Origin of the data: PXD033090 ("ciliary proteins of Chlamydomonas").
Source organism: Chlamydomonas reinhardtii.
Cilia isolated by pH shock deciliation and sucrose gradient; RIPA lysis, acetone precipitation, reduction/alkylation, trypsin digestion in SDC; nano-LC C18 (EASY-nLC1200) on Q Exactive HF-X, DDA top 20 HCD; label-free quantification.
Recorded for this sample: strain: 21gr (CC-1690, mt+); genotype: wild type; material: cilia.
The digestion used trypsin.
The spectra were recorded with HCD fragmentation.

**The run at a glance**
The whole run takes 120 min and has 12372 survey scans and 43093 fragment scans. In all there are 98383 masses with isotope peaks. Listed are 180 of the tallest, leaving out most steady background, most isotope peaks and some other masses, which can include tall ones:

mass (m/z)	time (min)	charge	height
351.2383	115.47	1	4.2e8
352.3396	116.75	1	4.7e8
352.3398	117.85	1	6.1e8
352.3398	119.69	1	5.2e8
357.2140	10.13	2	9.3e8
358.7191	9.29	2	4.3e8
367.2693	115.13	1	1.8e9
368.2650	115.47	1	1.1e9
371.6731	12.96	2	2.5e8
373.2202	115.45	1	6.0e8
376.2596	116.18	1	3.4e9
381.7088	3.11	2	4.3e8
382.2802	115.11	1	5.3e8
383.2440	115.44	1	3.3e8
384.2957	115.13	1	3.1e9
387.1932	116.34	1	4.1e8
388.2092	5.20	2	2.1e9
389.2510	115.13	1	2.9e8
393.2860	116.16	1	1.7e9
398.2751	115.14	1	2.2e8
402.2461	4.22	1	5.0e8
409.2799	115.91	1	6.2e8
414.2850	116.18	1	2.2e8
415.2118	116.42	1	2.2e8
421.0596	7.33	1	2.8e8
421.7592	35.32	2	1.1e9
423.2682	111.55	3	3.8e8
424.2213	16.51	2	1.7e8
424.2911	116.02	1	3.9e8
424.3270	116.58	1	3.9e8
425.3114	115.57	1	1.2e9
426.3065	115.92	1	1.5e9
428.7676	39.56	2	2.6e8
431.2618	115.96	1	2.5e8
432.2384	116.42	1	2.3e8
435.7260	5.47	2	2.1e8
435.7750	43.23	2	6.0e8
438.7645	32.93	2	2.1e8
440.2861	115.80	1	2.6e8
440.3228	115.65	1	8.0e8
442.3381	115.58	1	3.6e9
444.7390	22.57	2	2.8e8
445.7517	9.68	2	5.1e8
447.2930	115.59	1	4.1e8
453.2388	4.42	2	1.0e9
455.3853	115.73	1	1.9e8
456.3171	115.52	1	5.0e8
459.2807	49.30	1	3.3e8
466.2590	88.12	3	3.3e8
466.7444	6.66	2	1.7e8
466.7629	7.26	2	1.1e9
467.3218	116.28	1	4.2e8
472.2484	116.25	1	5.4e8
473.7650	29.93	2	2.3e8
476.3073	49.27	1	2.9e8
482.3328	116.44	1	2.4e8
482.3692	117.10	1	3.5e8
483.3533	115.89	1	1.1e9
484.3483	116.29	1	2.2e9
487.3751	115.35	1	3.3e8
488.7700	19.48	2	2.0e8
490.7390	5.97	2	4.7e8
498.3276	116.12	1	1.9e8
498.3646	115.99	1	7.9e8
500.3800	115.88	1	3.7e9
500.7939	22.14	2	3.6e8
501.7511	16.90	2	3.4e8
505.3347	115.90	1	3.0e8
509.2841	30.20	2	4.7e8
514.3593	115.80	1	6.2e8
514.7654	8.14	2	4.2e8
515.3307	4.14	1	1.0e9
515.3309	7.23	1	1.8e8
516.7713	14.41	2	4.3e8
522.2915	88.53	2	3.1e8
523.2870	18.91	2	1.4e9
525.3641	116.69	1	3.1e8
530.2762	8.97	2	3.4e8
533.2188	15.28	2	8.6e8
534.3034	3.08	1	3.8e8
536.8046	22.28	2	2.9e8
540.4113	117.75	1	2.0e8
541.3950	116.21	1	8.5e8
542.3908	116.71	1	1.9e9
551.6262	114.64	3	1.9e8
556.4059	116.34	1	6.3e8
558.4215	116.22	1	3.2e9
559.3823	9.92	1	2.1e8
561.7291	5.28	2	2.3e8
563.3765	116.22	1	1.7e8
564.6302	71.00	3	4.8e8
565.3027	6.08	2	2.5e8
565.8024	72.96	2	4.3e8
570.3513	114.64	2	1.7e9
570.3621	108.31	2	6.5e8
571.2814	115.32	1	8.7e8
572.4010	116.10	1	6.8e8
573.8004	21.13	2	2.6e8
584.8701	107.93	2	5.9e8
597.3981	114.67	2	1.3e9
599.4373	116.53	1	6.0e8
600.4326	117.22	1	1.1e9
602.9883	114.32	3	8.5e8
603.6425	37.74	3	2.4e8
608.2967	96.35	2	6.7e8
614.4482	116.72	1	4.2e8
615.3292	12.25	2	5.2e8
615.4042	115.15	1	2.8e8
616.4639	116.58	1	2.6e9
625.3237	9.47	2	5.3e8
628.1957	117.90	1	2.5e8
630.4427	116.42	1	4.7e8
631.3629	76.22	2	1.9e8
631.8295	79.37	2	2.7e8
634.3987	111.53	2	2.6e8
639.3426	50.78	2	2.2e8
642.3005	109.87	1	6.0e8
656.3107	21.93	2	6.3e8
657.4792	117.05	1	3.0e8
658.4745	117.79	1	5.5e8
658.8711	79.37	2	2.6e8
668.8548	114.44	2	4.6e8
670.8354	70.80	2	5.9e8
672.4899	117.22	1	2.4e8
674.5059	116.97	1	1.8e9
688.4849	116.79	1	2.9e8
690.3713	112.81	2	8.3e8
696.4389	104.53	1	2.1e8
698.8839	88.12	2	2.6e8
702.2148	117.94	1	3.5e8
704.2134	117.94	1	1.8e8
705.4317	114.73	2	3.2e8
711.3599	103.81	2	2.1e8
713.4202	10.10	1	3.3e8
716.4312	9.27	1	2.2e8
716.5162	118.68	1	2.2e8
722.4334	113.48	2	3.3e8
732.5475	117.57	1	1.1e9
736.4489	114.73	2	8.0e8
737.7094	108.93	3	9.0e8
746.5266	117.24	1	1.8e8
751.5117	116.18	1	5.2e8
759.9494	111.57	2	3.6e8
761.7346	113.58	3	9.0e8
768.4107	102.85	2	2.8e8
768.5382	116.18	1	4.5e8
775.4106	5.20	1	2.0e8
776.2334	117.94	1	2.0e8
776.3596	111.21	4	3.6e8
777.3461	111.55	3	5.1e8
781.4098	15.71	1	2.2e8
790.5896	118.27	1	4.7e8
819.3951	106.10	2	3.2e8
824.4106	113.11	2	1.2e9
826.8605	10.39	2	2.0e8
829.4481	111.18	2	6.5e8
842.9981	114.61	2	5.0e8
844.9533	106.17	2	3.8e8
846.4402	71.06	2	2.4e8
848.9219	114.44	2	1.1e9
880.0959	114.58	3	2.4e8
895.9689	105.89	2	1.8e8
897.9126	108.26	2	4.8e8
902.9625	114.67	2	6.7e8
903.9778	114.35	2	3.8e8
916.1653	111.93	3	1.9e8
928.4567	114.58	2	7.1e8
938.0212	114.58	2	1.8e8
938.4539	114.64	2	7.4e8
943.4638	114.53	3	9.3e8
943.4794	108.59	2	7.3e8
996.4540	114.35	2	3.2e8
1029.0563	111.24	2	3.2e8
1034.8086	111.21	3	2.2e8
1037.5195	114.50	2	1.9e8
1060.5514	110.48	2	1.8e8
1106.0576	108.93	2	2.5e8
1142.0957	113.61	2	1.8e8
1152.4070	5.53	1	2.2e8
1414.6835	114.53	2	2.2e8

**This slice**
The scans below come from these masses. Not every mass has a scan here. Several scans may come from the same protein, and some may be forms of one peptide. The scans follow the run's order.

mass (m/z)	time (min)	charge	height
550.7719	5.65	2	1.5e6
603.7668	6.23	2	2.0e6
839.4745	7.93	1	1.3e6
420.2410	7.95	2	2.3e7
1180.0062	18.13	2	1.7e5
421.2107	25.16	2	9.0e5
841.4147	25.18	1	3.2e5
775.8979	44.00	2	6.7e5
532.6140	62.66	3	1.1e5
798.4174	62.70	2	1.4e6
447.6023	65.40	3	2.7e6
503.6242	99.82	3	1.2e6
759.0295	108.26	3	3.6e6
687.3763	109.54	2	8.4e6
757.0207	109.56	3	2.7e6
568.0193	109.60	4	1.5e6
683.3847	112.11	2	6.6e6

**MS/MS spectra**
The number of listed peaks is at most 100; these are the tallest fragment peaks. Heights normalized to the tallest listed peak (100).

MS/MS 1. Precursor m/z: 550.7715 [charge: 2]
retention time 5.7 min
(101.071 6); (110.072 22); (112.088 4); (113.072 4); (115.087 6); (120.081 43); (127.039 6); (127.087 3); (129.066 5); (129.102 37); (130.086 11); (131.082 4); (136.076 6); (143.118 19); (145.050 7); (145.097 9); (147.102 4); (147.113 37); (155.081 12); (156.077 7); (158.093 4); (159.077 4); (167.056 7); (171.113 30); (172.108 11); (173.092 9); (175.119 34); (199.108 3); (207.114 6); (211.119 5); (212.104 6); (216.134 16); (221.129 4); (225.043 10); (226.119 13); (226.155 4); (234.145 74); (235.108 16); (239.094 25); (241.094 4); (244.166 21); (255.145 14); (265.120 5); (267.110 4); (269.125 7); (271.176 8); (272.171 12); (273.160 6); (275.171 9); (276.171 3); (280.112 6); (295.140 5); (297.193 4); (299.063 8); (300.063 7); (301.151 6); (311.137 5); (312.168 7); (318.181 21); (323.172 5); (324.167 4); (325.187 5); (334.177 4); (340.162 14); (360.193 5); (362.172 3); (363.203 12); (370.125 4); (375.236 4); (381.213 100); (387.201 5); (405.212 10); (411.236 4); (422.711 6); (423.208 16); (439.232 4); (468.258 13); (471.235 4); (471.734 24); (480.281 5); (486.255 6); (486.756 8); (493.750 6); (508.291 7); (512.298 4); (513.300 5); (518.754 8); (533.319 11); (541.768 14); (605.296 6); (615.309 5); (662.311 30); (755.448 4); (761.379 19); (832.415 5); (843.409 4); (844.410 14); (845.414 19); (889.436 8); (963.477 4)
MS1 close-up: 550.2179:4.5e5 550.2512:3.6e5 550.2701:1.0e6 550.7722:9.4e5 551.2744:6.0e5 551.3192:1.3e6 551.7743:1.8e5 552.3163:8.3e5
Match: GGPGAVGGSGEGAK (99%)
Protein: Calponin-homology (CH) domain-containing protein (CHLRE_10g418150v5, A0A2K3D8Z6)
Matched peaks: 129.102 [y1-H2O], 130.086 [y1-NH3], 147.113 [y1], 212.104 [b3], 269.125 [b4], 275.171 [y3], 312.168 [a5], 340.162 [b5], 411.236 [a6], 439.232 [b6], 493.750 [y12(2+)], 541.768 [precursor-H2O(2+)], 605.296 [y7], 662.311 [y8], 761.379 [y9], 832.415 [y10], 889.436 [y11]

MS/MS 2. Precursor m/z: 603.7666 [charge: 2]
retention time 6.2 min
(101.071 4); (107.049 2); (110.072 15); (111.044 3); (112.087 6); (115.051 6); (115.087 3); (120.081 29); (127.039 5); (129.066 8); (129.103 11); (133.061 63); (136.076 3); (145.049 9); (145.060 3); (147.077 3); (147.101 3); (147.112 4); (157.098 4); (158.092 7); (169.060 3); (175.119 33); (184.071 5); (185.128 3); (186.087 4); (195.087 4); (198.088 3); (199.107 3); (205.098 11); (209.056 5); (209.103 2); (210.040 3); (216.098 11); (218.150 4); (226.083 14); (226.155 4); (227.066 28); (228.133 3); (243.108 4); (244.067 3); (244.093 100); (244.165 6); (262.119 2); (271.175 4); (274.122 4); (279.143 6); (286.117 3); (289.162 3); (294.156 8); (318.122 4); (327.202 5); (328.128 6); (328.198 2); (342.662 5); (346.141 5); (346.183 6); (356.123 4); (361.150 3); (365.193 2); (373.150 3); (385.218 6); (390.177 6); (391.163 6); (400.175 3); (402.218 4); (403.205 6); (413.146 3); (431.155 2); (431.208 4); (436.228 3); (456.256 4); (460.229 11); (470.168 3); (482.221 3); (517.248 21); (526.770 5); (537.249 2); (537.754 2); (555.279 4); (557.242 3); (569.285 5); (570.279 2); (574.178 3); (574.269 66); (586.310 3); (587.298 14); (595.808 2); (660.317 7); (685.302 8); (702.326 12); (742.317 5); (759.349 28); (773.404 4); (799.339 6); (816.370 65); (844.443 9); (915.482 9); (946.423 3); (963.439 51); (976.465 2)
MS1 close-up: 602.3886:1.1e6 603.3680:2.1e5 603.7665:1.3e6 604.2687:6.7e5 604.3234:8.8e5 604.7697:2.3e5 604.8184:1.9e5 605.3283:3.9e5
Match: DQFGGQGGGGGGGR (99%)
Protein: Uncharacterized protein (CHLRE_17g721250v5, A0A2K3CQB1)
Matched peaks: 101.071 [imm(Q)], 112.087 [imm(R-NH3)], 115.051 [int. GG], 120.081 [imm(F)], 158.092 [y1-NH3], 175.119 [y1], 186.087 [int. GQ], 205.098 [int. FG], 216.098 [a2], 226.083 [b2-H2O], 227.066 [b2-NH3], 243.108 [int. GGQ], 244.093 [b2], 262.119 [int. FGG], 289.162 [y3], 346.183 [y4], 373.150 [b3-H2O], 390.177 [int. QFGG], 391.163 [b3], 400.175 [y11-NH3(2+)], 403.205 [y5], 431.155 [b4-NH3], 460.229 [y6], 482.221 [y12(2+)], 517.248 [y7], 557.242 [y8-NH3], 574.269 [y8], 685.302 [y9-NH3], 702.326 [y9], 742.317 [y10-NH3], 759.349 [y10], 799.339 [y11-NH3], 816.370 [y11], 963.439 [y12]

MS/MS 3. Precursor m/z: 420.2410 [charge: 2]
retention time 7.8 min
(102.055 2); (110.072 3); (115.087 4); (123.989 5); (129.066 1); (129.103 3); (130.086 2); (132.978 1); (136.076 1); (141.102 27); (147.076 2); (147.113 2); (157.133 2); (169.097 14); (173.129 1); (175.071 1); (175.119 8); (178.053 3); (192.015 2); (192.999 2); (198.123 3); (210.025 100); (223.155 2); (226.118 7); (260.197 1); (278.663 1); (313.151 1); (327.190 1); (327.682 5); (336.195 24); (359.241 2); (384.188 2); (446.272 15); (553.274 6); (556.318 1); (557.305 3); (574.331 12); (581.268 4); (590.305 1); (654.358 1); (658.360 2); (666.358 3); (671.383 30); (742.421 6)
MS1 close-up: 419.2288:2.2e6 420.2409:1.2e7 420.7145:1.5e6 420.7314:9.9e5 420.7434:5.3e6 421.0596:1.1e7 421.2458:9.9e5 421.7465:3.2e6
Match: PAPQSAIR (90%)
Matched peaks: 141.102 [a2], 169.097 [b2], 175.119 [y1], 198.123 [int. PQ-CO], 226.118 [int. PQ], 278.663 [y5-H2O(2+)], 313.151 [int. PQS], 327.190 [y6-H2O(2+)], 327.682 [y6-NH3(2+)], 336.195 [y6(2+)], 359.241 [y3], 384.188 [int. APQS], 446.272 [y4], 556.318 [y5-H2O], 557.305 [y5-NH3], 574.331 [y5], 654.358 [y6-NH3], 671.383 [y6], 742.421 [y7]

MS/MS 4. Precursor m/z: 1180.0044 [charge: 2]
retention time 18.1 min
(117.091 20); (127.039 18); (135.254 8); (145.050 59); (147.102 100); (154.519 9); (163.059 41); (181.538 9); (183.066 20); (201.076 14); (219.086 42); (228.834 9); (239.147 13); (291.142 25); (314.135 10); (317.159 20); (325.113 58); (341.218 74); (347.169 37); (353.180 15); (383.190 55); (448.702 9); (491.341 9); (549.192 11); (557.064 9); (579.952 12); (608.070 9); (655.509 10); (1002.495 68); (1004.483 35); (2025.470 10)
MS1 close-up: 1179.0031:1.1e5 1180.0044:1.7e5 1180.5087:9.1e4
Match: unassigned

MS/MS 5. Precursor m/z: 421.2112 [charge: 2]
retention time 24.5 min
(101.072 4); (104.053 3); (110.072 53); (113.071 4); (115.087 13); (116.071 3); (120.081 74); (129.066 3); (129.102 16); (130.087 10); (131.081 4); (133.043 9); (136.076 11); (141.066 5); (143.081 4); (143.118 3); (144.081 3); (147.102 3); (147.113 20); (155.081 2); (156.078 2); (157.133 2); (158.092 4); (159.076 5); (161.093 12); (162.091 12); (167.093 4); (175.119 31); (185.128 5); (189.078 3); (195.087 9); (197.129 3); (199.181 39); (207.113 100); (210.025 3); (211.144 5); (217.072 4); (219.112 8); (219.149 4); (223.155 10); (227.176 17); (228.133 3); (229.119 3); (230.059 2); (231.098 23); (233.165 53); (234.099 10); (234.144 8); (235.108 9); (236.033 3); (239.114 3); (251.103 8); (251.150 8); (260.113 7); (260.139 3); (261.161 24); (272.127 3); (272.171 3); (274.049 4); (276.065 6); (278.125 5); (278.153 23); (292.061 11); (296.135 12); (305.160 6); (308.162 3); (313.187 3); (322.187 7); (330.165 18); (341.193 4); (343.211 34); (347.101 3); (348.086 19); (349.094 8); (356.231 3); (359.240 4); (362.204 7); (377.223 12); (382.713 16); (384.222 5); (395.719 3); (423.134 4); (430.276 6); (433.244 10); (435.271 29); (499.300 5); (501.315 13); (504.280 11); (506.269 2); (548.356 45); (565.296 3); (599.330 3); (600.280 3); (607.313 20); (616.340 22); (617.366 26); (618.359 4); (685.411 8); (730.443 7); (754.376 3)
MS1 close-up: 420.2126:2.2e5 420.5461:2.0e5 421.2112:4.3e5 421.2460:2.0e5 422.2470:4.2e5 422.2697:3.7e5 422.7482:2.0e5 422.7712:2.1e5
Match: SFTEVMK (99%)
Protein: Uncharacterized protein (CHLRE_17g721250v5, A0A2K3CQB1)
Matched peaks: 104.053 [imm(M)], 120.081 [imm(F)], 129.102 [y1-H2O], 130.087 [y1-NH3], 147.113 [y1], 207.113 [a2], 235.108 [b2], 278.153 [y2], 308.162 [a3], 330.165 [int. TEV], 377.223 [y3], 506.269 [y4], 607.313 [y5], 754.376 [y6]

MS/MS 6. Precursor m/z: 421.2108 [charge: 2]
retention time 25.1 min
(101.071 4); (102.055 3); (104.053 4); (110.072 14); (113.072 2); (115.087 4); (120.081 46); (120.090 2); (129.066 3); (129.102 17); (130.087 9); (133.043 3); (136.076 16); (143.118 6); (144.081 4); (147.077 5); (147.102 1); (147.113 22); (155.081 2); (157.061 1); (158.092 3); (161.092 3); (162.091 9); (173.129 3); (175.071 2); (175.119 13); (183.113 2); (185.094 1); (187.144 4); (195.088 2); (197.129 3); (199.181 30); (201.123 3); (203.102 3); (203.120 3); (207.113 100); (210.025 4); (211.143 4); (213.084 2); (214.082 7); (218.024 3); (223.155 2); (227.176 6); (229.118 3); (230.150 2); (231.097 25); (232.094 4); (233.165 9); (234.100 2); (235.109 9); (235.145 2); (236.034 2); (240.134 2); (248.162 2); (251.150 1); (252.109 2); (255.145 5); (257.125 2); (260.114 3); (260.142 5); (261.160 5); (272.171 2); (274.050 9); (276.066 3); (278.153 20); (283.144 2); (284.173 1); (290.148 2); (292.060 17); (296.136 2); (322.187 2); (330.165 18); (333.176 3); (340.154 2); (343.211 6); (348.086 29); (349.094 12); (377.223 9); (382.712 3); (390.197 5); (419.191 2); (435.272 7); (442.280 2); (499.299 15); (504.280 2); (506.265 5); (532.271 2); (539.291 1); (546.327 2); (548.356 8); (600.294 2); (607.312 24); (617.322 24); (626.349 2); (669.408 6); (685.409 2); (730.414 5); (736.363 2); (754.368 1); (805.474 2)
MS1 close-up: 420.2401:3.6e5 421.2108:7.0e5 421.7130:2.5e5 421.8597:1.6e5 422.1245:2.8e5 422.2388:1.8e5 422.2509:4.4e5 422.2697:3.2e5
The same precursor as scan 5. Recurring here: scan 5's b2, y1, y2, y3, y4 and y5.
Match: SFTEVMK (99%)
Protein: Uncharacterized protein (CHLRE_17g721250v5, A0A2K3CQB1)
Matched peaks: 102.055 [imm(E)], 104.053 [imm(M)], 120.081 [imm(F)], 129.102 [y1-H2O], 130.087 [y1-NH3], 147.113 [y1], 207.113 [a2], 235.109 [b2], 260.142 [y2-H2O], 278.153 [y2], 330.165 [int. TEV], 377.223 [y3], 506.265 [y4], 607.312 [y5], 736.363 [y6-H2O]

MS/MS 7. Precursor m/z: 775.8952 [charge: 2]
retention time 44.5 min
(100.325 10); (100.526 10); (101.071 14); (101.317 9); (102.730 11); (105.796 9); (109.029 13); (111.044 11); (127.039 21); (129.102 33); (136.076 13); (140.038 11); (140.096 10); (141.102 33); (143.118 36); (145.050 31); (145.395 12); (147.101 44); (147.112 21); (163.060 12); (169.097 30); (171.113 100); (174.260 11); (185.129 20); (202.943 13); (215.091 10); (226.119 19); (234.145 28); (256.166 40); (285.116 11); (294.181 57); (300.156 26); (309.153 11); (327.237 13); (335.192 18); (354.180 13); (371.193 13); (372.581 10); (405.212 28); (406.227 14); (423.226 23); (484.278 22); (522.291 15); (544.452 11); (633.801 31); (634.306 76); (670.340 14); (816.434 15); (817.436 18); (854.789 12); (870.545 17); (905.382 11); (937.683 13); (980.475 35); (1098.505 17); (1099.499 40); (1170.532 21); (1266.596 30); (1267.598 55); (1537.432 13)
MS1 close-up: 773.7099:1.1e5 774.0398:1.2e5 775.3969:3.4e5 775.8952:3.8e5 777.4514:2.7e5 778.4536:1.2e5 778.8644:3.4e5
Match: unidentified

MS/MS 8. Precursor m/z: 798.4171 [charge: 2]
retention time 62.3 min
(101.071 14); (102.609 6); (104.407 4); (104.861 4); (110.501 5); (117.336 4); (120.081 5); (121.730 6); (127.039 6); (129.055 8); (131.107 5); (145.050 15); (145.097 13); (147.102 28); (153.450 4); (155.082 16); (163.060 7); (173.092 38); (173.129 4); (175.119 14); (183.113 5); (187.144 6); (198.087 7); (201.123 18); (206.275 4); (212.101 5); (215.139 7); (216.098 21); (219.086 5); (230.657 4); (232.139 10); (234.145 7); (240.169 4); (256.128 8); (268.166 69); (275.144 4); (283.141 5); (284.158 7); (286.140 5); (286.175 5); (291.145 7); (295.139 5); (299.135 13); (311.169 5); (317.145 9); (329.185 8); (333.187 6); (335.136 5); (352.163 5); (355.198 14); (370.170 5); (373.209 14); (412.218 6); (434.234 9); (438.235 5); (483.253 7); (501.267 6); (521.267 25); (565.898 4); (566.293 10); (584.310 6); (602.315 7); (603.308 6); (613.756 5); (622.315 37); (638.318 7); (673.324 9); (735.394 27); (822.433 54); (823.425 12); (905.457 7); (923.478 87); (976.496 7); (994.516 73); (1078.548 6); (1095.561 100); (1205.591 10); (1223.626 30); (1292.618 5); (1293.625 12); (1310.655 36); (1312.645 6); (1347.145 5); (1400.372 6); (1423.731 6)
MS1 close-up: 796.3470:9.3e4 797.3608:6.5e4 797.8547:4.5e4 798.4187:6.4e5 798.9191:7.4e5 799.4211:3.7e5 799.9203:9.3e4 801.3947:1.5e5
Match: ATLSQTATSLTSTTGR (99%)
Protein: Calponin-homology (CH) domain-containing protein (CHLRE_10g418150v5, A0A2K3D8Z6)
Matched peaks: 101.071 [imm(Q)], 145.097 [a2], 155.082 [b2-H2O], 173.092 [b2], 173.129 [int. LS-CO], 175.119 [y1], 183.113 [int. LS-H2O], 187.144 [int. TL-CO], 198.087 [int. SQ-H2O], 201.123 [int. LS], 215.139 [int. TL], 216.098 [int. SQ], 232.139 [y2], 268.166 [b3-H2O], 286.175 [b3], 299.135 [int. SQT-H2O], 317.145 [int. SQT], 333.187 [y3], 355.198 [b4-H2O], 373.209 [b4], 434.234 [y4], 483.253 [b5-H2O], 501.267 [b5], 521.267 [y5], 584.310 [b6-H2O], 602.315 [b6], 603.308 [y12-H2O(2+)], 622.315 [y6], 735.394 [y7], 822.433 [y8], 905.457 [y9-H2O], 923.478 [y9], 976.496 [y10-H2O], 994.516 [y10], 1078.548 [y11-NH3], 1095.561 [y11], 1223.626 [y12], 1293.625 [y13-NH3], 1310.655 [y13], 1423.731 [y14]

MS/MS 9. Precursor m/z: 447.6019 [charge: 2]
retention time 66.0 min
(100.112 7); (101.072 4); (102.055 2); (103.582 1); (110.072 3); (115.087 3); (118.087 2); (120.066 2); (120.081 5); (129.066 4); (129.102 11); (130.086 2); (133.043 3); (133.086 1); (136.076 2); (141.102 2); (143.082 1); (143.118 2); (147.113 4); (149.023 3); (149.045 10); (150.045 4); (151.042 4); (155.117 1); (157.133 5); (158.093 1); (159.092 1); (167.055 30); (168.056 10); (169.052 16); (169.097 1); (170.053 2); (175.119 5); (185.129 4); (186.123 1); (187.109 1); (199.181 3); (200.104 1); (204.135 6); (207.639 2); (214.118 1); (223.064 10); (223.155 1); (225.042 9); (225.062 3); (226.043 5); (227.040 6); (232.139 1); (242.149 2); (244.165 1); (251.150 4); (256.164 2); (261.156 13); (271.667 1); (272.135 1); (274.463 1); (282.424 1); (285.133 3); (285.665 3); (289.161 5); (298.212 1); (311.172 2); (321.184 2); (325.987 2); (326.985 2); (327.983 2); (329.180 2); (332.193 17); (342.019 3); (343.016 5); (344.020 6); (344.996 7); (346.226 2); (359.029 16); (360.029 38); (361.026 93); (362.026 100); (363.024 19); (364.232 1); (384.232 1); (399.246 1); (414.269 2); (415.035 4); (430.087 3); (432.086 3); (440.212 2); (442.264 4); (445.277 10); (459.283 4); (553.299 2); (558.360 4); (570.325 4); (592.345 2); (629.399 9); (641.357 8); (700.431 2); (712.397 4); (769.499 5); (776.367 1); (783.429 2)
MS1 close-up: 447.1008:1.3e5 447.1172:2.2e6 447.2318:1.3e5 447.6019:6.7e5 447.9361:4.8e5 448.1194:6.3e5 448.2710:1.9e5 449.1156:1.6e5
Match: unidentified

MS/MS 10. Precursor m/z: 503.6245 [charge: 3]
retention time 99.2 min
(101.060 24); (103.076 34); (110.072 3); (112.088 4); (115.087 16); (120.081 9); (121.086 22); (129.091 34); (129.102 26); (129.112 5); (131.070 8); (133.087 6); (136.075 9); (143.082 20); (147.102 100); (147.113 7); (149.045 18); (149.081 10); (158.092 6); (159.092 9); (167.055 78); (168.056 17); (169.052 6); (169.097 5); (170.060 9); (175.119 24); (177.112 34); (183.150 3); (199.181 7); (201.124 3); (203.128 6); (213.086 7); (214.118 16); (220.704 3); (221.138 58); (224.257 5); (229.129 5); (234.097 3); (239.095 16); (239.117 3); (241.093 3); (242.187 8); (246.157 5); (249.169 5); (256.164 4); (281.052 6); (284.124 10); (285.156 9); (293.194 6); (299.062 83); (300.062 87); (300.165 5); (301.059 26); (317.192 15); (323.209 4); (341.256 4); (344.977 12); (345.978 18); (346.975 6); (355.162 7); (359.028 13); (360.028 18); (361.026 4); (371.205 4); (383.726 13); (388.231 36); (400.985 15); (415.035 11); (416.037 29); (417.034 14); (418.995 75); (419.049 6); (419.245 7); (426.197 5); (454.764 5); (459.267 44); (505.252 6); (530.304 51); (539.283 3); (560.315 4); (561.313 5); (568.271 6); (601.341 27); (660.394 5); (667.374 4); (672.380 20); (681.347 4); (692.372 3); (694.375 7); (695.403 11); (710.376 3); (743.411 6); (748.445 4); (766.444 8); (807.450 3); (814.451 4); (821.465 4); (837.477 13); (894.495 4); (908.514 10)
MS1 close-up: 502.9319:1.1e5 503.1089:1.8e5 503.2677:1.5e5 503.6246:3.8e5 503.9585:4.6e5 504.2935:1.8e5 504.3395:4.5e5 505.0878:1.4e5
Match: LKVPDAAAAAAAAAAAR (99%)
Protein: Calponin-homology (CH) domain-containing protein (CHLRE_10g418150v5, A0A2K3D8Z6)
Matched peaks: 112.088 [imm(R-NH3)], 158.092 [y1-NH3], 175.119 [y1], 214.118 [int. AAA], 229.129 [y2-NH3], 242.187 [b2], 246.157 [y2], 284.124 [int. PDA], 285.156 [int. AAAA], 300.165 [y3-NH3], 317.192 [y3], 341.256 [b3], 355.162 [int. PDAA], 371.205 [y4-NH3], 383.726 [b8(2+)], 388.231 [y4], 419.245 [b9(2+)], 426.197 [int. PDAAA], 454.764 [b10(2+)], 459.267 [y5], 530.304 [y6], 561.313 [b13(2+)], 601.341 [y7], 672.380 [y8], 695.403 [b7], 743.411 [y9], 748.445 [b8-H2O], 766.444 [b8], 814.451 [y10], 837.477 [b9], 908.514 [b10]

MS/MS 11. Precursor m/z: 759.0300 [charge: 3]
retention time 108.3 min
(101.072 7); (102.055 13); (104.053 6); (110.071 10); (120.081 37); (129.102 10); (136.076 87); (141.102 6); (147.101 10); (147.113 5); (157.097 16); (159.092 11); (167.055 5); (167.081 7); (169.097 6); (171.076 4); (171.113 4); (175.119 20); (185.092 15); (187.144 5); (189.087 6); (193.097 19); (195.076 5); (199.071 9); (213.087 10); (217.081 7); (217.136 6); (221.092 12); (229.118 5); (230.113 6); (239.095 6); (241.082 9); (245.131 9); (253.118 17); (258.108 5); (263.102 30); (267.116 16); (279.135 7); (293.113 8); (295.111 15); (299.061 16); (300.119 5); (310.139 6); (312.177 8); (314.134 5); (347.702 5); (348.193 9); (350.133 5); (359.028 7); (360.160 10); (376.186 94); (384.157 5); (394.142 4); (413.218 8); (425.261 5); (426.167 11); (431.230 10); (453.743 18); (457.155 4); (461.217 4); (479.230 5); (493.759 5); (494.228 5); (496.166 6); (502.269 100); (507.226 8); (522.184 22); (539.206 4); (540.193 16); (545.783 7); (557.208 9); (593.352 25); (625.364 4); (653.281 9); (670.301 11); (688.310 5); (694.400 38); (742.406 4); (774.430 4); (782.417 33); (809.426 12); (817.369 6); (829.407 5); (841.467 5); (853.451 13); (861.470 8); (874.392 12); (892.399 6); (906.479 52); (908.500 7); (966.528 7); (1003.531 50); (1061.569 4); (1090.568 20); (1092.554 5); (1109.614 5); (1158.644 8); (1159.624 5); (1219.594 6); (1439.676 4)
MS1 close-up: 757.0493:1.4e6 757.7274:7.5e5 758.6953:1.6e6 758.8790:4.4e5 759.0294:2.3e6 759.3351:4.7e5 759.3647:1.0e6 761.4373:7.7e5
Match: QEDTTLFGYESPPDTPALHR via the M+1 peak (99%)
Protein: Calponin-homology (CH) domain-containing protein (CHLRE_10g418150v5, A0A2K3D8Z6)
Matched peaks: 101.072 [a1], 102.055 [imm(E)], 110.071 [imm(H)], 120.081 [imm(F)], 136.076 [imm(Y)], 141.102 [int. PA-CO], 157.097 [int. SP-CO], 167.081 [int. SP-H2O], 169.097 [int. PA], 175.119 [y1], 185.092 [int. SP], 189.087 [int. DT-CO], 193.097 [int. GY-CO], 199.071 [int. DT-H2O], 213.087 [int. PD], 217.081 [int. DT], 221.092 [int. GY], 230.113 [a2], 241.082 [b2-NH3], 258.108 [b2], 293.113 [int. YE], 310.139 [int. PPD], 312.177 [y2], 314.134 [int. ESP], 347.702 [y6(2+)], 350.133 [int. GYE], 425.261 [y3], 453.743 [y8(2+)], 457.155 [b4-NH3], 493.759 [y9-NH3(2+)], 502.269 [y9(2+)], 545.783 [y10(2+)], 593.352 [y5], 670.301 [b6-H2O], 688.310 [b6], 694.400 [y6], 809.426 [y7], 817.369 [b7-H2O], 874.392 [b8-H2O], 892.399 [b8], 906.479 [y8], 1003.531 [y9], 1090.568 [y10], 1219.594 [y11], 1439.676 [y13]

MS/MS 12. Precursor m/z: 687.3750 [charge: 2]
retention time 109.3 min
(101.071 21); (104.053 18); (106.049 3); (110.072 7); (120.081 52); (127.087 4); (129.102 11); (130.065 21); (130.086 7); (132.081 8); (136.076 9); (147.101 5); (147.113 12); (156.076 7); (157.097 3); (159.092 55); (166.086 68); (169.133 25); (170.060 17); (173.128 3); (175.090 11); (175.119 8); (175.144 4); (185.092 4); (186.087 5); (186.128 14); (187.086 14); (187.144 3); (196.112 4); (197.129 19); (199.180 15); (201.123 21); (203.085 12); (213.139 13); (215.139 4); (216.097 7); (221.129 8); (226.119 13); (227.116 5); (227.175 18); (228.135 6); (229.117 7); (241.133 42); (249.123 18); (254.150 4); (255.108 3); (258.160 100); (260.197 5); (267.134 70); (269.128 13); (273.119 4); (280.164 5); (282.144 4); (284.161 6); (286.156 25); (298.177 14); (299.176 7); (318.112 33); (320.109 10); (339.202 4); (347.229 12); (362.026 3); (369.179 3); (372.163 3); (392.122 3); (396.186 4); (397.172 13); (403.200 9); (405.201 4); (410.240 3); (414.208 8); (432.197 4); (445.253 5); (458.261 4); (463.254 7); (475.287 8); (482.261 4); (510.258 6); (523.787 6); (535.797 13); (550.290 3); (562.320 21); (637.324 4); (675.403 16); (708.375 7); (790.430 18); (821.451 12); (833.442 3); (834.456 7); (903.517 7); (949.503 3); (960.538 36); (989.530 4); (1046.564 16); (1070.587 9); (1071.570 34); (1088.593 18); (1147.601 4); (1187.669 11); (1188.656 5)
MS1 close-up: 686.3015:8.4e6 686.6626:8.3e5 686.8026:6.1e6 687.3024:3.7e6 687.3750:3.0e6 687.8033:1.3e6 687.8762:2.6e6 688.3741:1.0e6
Match: WVQGLDLSQSLK (99%)
Protein: Calponin-homology (CH) domain-containing protein (CHLRE_10g418150v5, A0A2K3D8Z6)
Matched peaks: 101.071 [imm(Q)], 129.102 [y1-H2O], 130.086 [y1-NH3], 147.113 [y1], 159.092 [imm(W)], 258.160 [a2], 260.197 [y2], 286.156 [b2], 347.229 [y3], 458.261 [y4-NH3], 475.287 [y4], 535.797 [y10-H2O(2+)], 562.320 [y5], 675.403 [y6], 790.430 [y7], 903.517 [y8], 960.538 [y9], 1070.587 [y10-H2O], 1071.570 [y10-NH3], 1088.593 [y10], 1187.669 [y11]

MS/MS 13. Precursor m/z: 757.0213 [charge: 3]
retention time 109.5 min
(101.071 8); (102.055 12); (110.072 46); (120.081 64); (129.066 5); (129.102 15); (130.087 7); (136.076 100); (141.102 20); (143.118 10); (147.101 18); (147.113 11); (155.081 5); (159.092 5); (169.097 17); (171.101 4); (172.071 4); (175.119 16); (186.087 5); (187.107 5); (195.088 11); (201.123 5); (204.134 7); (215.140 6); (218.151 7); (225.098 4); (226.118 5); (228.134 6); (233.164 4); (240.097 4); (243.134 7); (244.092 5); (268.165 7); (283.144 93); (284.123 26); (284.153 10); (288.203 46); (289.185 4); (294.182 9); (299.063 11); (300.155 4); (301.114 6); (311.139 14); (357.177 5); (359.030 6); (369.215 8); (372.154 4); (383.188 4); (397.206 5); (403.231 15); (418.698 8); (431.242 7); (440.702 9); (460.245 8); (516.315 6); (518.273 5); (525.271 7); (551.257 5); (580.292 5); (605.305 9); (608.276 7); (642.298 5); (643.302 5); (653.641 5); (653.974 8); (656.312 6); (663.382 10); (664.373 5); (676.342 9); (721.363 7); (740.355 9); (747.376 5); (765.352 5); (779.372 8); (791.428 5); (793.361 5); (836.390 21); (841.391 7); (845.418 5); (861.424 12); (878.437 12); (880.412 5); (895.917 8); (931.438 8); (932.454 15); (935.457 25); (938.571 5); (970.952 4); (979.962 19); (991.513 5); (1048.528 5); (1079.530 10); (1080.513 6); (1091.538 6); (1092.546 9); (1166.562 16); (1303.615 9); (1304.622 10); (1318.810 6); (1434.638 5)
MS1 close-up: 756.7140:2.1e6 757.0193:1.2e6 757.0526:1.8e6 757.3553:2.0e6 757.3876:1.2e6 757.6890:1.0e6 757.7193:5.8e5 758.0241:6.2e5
Match: YFPADIQMHSFANAASSHFK (99%)
Protein: Calponin-homology (CH) domain-containing protein (CHLRE_10g418150v5, A0A2K3D8Z6)
Matched peaks: 101.071 [imm(Q)], 110.072 [imm(H)], 120.081 [imm(F)], 129.102 [y1-H2O], 130.087 [y1-NH3], 136.076 [imm(Y)], 141.102 [int. PA-CO], 147.113 [y1], 169.097 [int. PA], 186.087 [int. AN], 225.098 [int. HS], 283.144 [a2], 284.123 [int. PAD], 294.182 [y2], 300.155 [int. ADI], 311.139 [b2], 357.177 [int. DIQ], 397.206 [int. PADI], 431.242 [y3], 518.273 [y4], 525.271 [int. PADIQ], 605.305 [y5], 643.302 [y12-H2O(2+)], 653.641 [y18(3+)], 653.974 [y18(3+) isotope], 656.312 [int. PADIQM], 676.342 [y6], 747.376 [y7], 861.424 [y8], 895.917 [y16(2+)], 931.438 [y17(2+)], 932.454 [y9], 970.952 [y18-H2O(2+)], 979.962 [y18(2+)], 1079.530 [y10], 1166.562 [y11], 1303.615 [y12], 1304.622 [y12 isotope]

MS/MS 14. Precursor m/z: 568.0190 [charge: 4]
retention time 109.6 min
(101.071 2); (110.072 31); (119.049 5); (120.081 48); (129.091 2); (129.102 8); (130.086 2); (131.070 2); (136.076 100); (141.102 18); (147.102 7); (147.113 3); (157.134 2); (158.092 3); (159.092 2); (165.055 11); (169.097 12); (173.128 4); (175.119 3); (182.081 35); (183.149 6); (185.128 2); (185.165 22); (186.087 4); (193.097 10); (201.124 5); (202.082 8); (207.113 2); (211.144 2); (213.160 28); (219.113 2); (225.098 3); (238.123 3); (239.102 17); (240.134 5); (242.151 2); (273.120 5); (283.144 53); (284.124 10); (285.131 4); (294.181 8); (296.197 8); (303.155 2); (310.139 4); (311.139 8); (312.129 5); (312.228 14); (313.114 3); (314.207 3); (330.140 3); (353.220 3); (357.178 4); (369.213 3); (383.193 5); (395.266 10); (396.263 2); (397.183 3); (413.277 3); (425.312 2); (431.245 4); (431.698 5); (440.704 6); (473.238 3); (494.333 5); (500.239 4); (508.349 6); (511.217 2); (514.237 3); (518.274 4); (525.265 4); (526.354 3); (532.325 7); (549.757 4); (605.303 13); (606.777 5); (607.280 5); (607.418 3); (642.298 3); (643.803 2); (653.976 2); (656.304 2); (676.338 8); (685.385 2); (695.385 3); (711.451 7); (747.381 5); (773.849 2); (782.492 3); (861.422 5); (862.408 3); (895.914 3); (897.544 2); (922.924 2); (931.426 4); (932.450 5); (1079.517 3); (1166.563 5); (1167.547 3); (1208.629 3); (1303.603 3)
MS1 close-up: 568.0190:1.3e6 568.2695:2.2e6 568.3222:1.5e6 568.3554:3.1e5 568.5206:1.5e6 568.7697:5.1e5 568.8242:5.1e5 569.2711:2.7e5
The same neutral mass as scan 13, in a different charge state and at about the same time. The peaks in common include scan 13's y7, y8, y9, y10, y11, y12, y16(2+) and y17(2+).
Match: YFPADIQMHSFANAASSHFK (99%)
Protein: Calponin-homology (CH) domain-containing protein (CHLRE_10g418150v5, A0A2K3D8Z6)
Matched peaks: 101.071 [imm(Q)], 110.072 [imm(H)], 120.081 [imm(F)], 129.102 [y1-H2O], 130.086 [y1-NH3], 136.076 [imm(Y)], 141.102 [int. PA-CO], 147.113 [y1], 158.092 [int. AN-CO], 169.097 [int. PA], 186.087 [int. AN], 219.113 [int. FA], 225.098 [int. HS], 242.151 [int. IQ], 283.144 [a2], 284.124 [int. PAD], 294.181 [y2], 303.155 [y5(2+)], 311.139 [b2], 312.129 [int. SSH], 357.178 [int. DIQ], 431.245 [y3], 518.274 [y4], 525.265 [int. PADIQ], 605.303 [y5], 643.803 [y12-NH3(2+)], 656.304 [int. PADIQM], 676.338 [y6], 747.381 [y7], 861.422 [y8], 895.914 [y16(2+)], 922.924 [y17-NH3(2+)], 931.426 [y17(2+)], 932.450 [y9], 1079.517 [y10], 1166.563 [y11], 1303.603 [y12]

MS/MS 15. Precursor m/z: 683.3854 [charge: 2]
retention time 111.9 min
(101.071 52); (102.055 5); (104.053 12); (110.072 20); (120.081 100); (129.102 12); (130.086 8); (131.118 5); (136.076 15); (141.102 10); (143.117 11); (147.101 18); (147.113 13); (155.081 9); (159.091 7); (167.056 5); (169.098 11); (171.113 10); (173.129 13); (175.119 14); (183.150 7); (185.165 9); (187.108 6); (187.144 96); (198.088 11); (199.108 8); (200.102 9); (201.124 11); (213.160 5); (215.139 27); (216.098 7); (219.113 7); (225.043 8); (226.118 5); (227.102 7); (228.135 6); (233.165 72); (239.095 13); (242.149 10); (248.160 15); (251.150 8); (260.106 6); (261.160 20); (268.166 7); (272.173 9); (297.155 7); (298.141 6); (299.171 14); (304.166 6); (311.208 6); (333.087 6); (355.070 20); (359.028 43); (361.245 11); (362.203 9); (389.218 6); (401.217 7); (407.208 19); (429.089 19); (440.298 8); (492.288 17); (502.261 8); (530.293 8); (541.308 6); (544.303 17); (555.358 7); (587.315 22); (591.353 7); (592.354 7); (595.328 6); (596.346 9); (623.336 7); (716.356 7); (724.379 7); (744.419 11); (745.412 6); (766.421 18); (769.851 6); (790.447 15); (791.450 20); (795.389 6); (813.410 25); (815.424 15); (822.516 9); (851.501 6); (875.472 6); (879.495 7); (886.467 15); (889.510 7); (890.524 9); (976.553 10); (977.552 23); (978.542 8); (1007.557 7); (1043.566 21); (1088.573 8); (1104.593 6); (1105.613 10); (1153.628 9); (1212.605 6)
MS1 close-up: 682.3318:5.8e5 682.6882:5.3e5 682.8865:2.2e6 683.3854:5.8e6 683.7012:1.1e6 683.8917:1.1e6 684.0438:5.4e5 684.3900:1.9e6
Match: FLQSVAQVMLTK via the M+1 peak (98%)
Protein: Uncharacterized protein (CHLRE_17g721250v5, A0A2K3CQB1)
Matched peaks: 101.071 [imm(Q)], 104.053 [imm(M)], 120.081 [imm(F)], 129.102 [y1-H2O], 130.086 [y1-NH3], 147.113 [y1], 233.165 [a2], 248.160 [y2], 261.160 [b2], 299.171 [int. VAQ], 361.245 [y3], 389.218 [b3], 492.288 [y4], 591.353 [y5], 592.354 [y5 isotope], 790.447 [y7], 791.450 [y7 isotope], 889.510 [y8], 976.553 [y9], 977.552 [y9 isotope]

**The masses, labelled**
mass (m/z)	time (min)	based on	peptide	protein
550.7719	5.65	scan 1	GGPGAVGGSGEGAK	Calponin-homology (CH) domain-containing protein (A0A2K3D8Z6)
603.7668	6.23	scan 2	DQFGGQGGGGGGGR	Uncharacterized protein (A0A2K3CQB1)
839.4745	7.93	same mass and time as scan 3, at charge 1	PAPQSAIR	-
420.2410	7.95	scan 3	PAPQSAIR	-
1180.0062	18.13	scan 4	unknown	-
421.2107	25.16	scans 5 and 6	SFTEVMK	Uncharacterized protein (A0A2K3CQB1)
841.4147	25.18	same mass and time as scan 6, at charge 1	SFTEVMK	Uncharacterized protein (A0A2K3CQB1)
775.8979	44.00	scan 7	unknown	-
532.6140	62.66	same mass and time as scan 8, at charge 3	ATLSQTATSLTSTTGR	Calponin-homology (CH) domain-containing protein (A0A2K3D8Z6)
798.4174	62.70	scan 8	ATLSQTATSLTSTTGR	Calponin-homology (CH) domain-containing protein (A0A2K3D8Z6)
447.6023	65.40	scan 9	unknown	-
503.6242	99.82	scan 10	LKVPDAAAAAAAAAAAR	Calponin-homology (CH) domain-containing protein (A0A2K3D8Z6)
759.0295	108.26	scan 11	QEDTTLFGYESPPDTPALHR via the M+1 peak	Calponin-homology (CH) domain-containing protein (A0A2K3D8Z6)
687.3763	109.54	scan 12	WVQGLDLSQSLK	Calponin-homology (CH) domain-containing protein (A0A2K3D8Z6)
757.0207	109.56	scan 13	YFPADIQMHSFANAASSHFK	Calponin-homology (CH) domain-containing protein (A0A2K3D8Z6)
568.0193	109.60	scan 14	YFPADIQMHSFANAASSHFK	Calponin-homology (CH) domain-containing protein (A0A2K3D8Z6)
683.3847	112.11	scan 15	FLQSVAQVMLTK via the M+1 peak	Uncharacterized protein (A0A2K3CQB1)

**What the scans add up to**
- Scans 1, 8, 10, 11, 12, 13 and 14: 6 peptides of Calponin-homology (CH) domain-containing protein (CHLRE_10g418150v5, A0A2K3D8Z6). These scans cover residues 5-20, 27-46, 51-62, 81-100 and 153-183 of its 222 residues.
- Scans 2, 5, 6 and 15: 3 peptides of Uncharacterized protein (CHLRE_17g721250v5, A0A2K3CQB1). These scans cover residues 8-14, 65-76 and 351-364 of its 443 residues.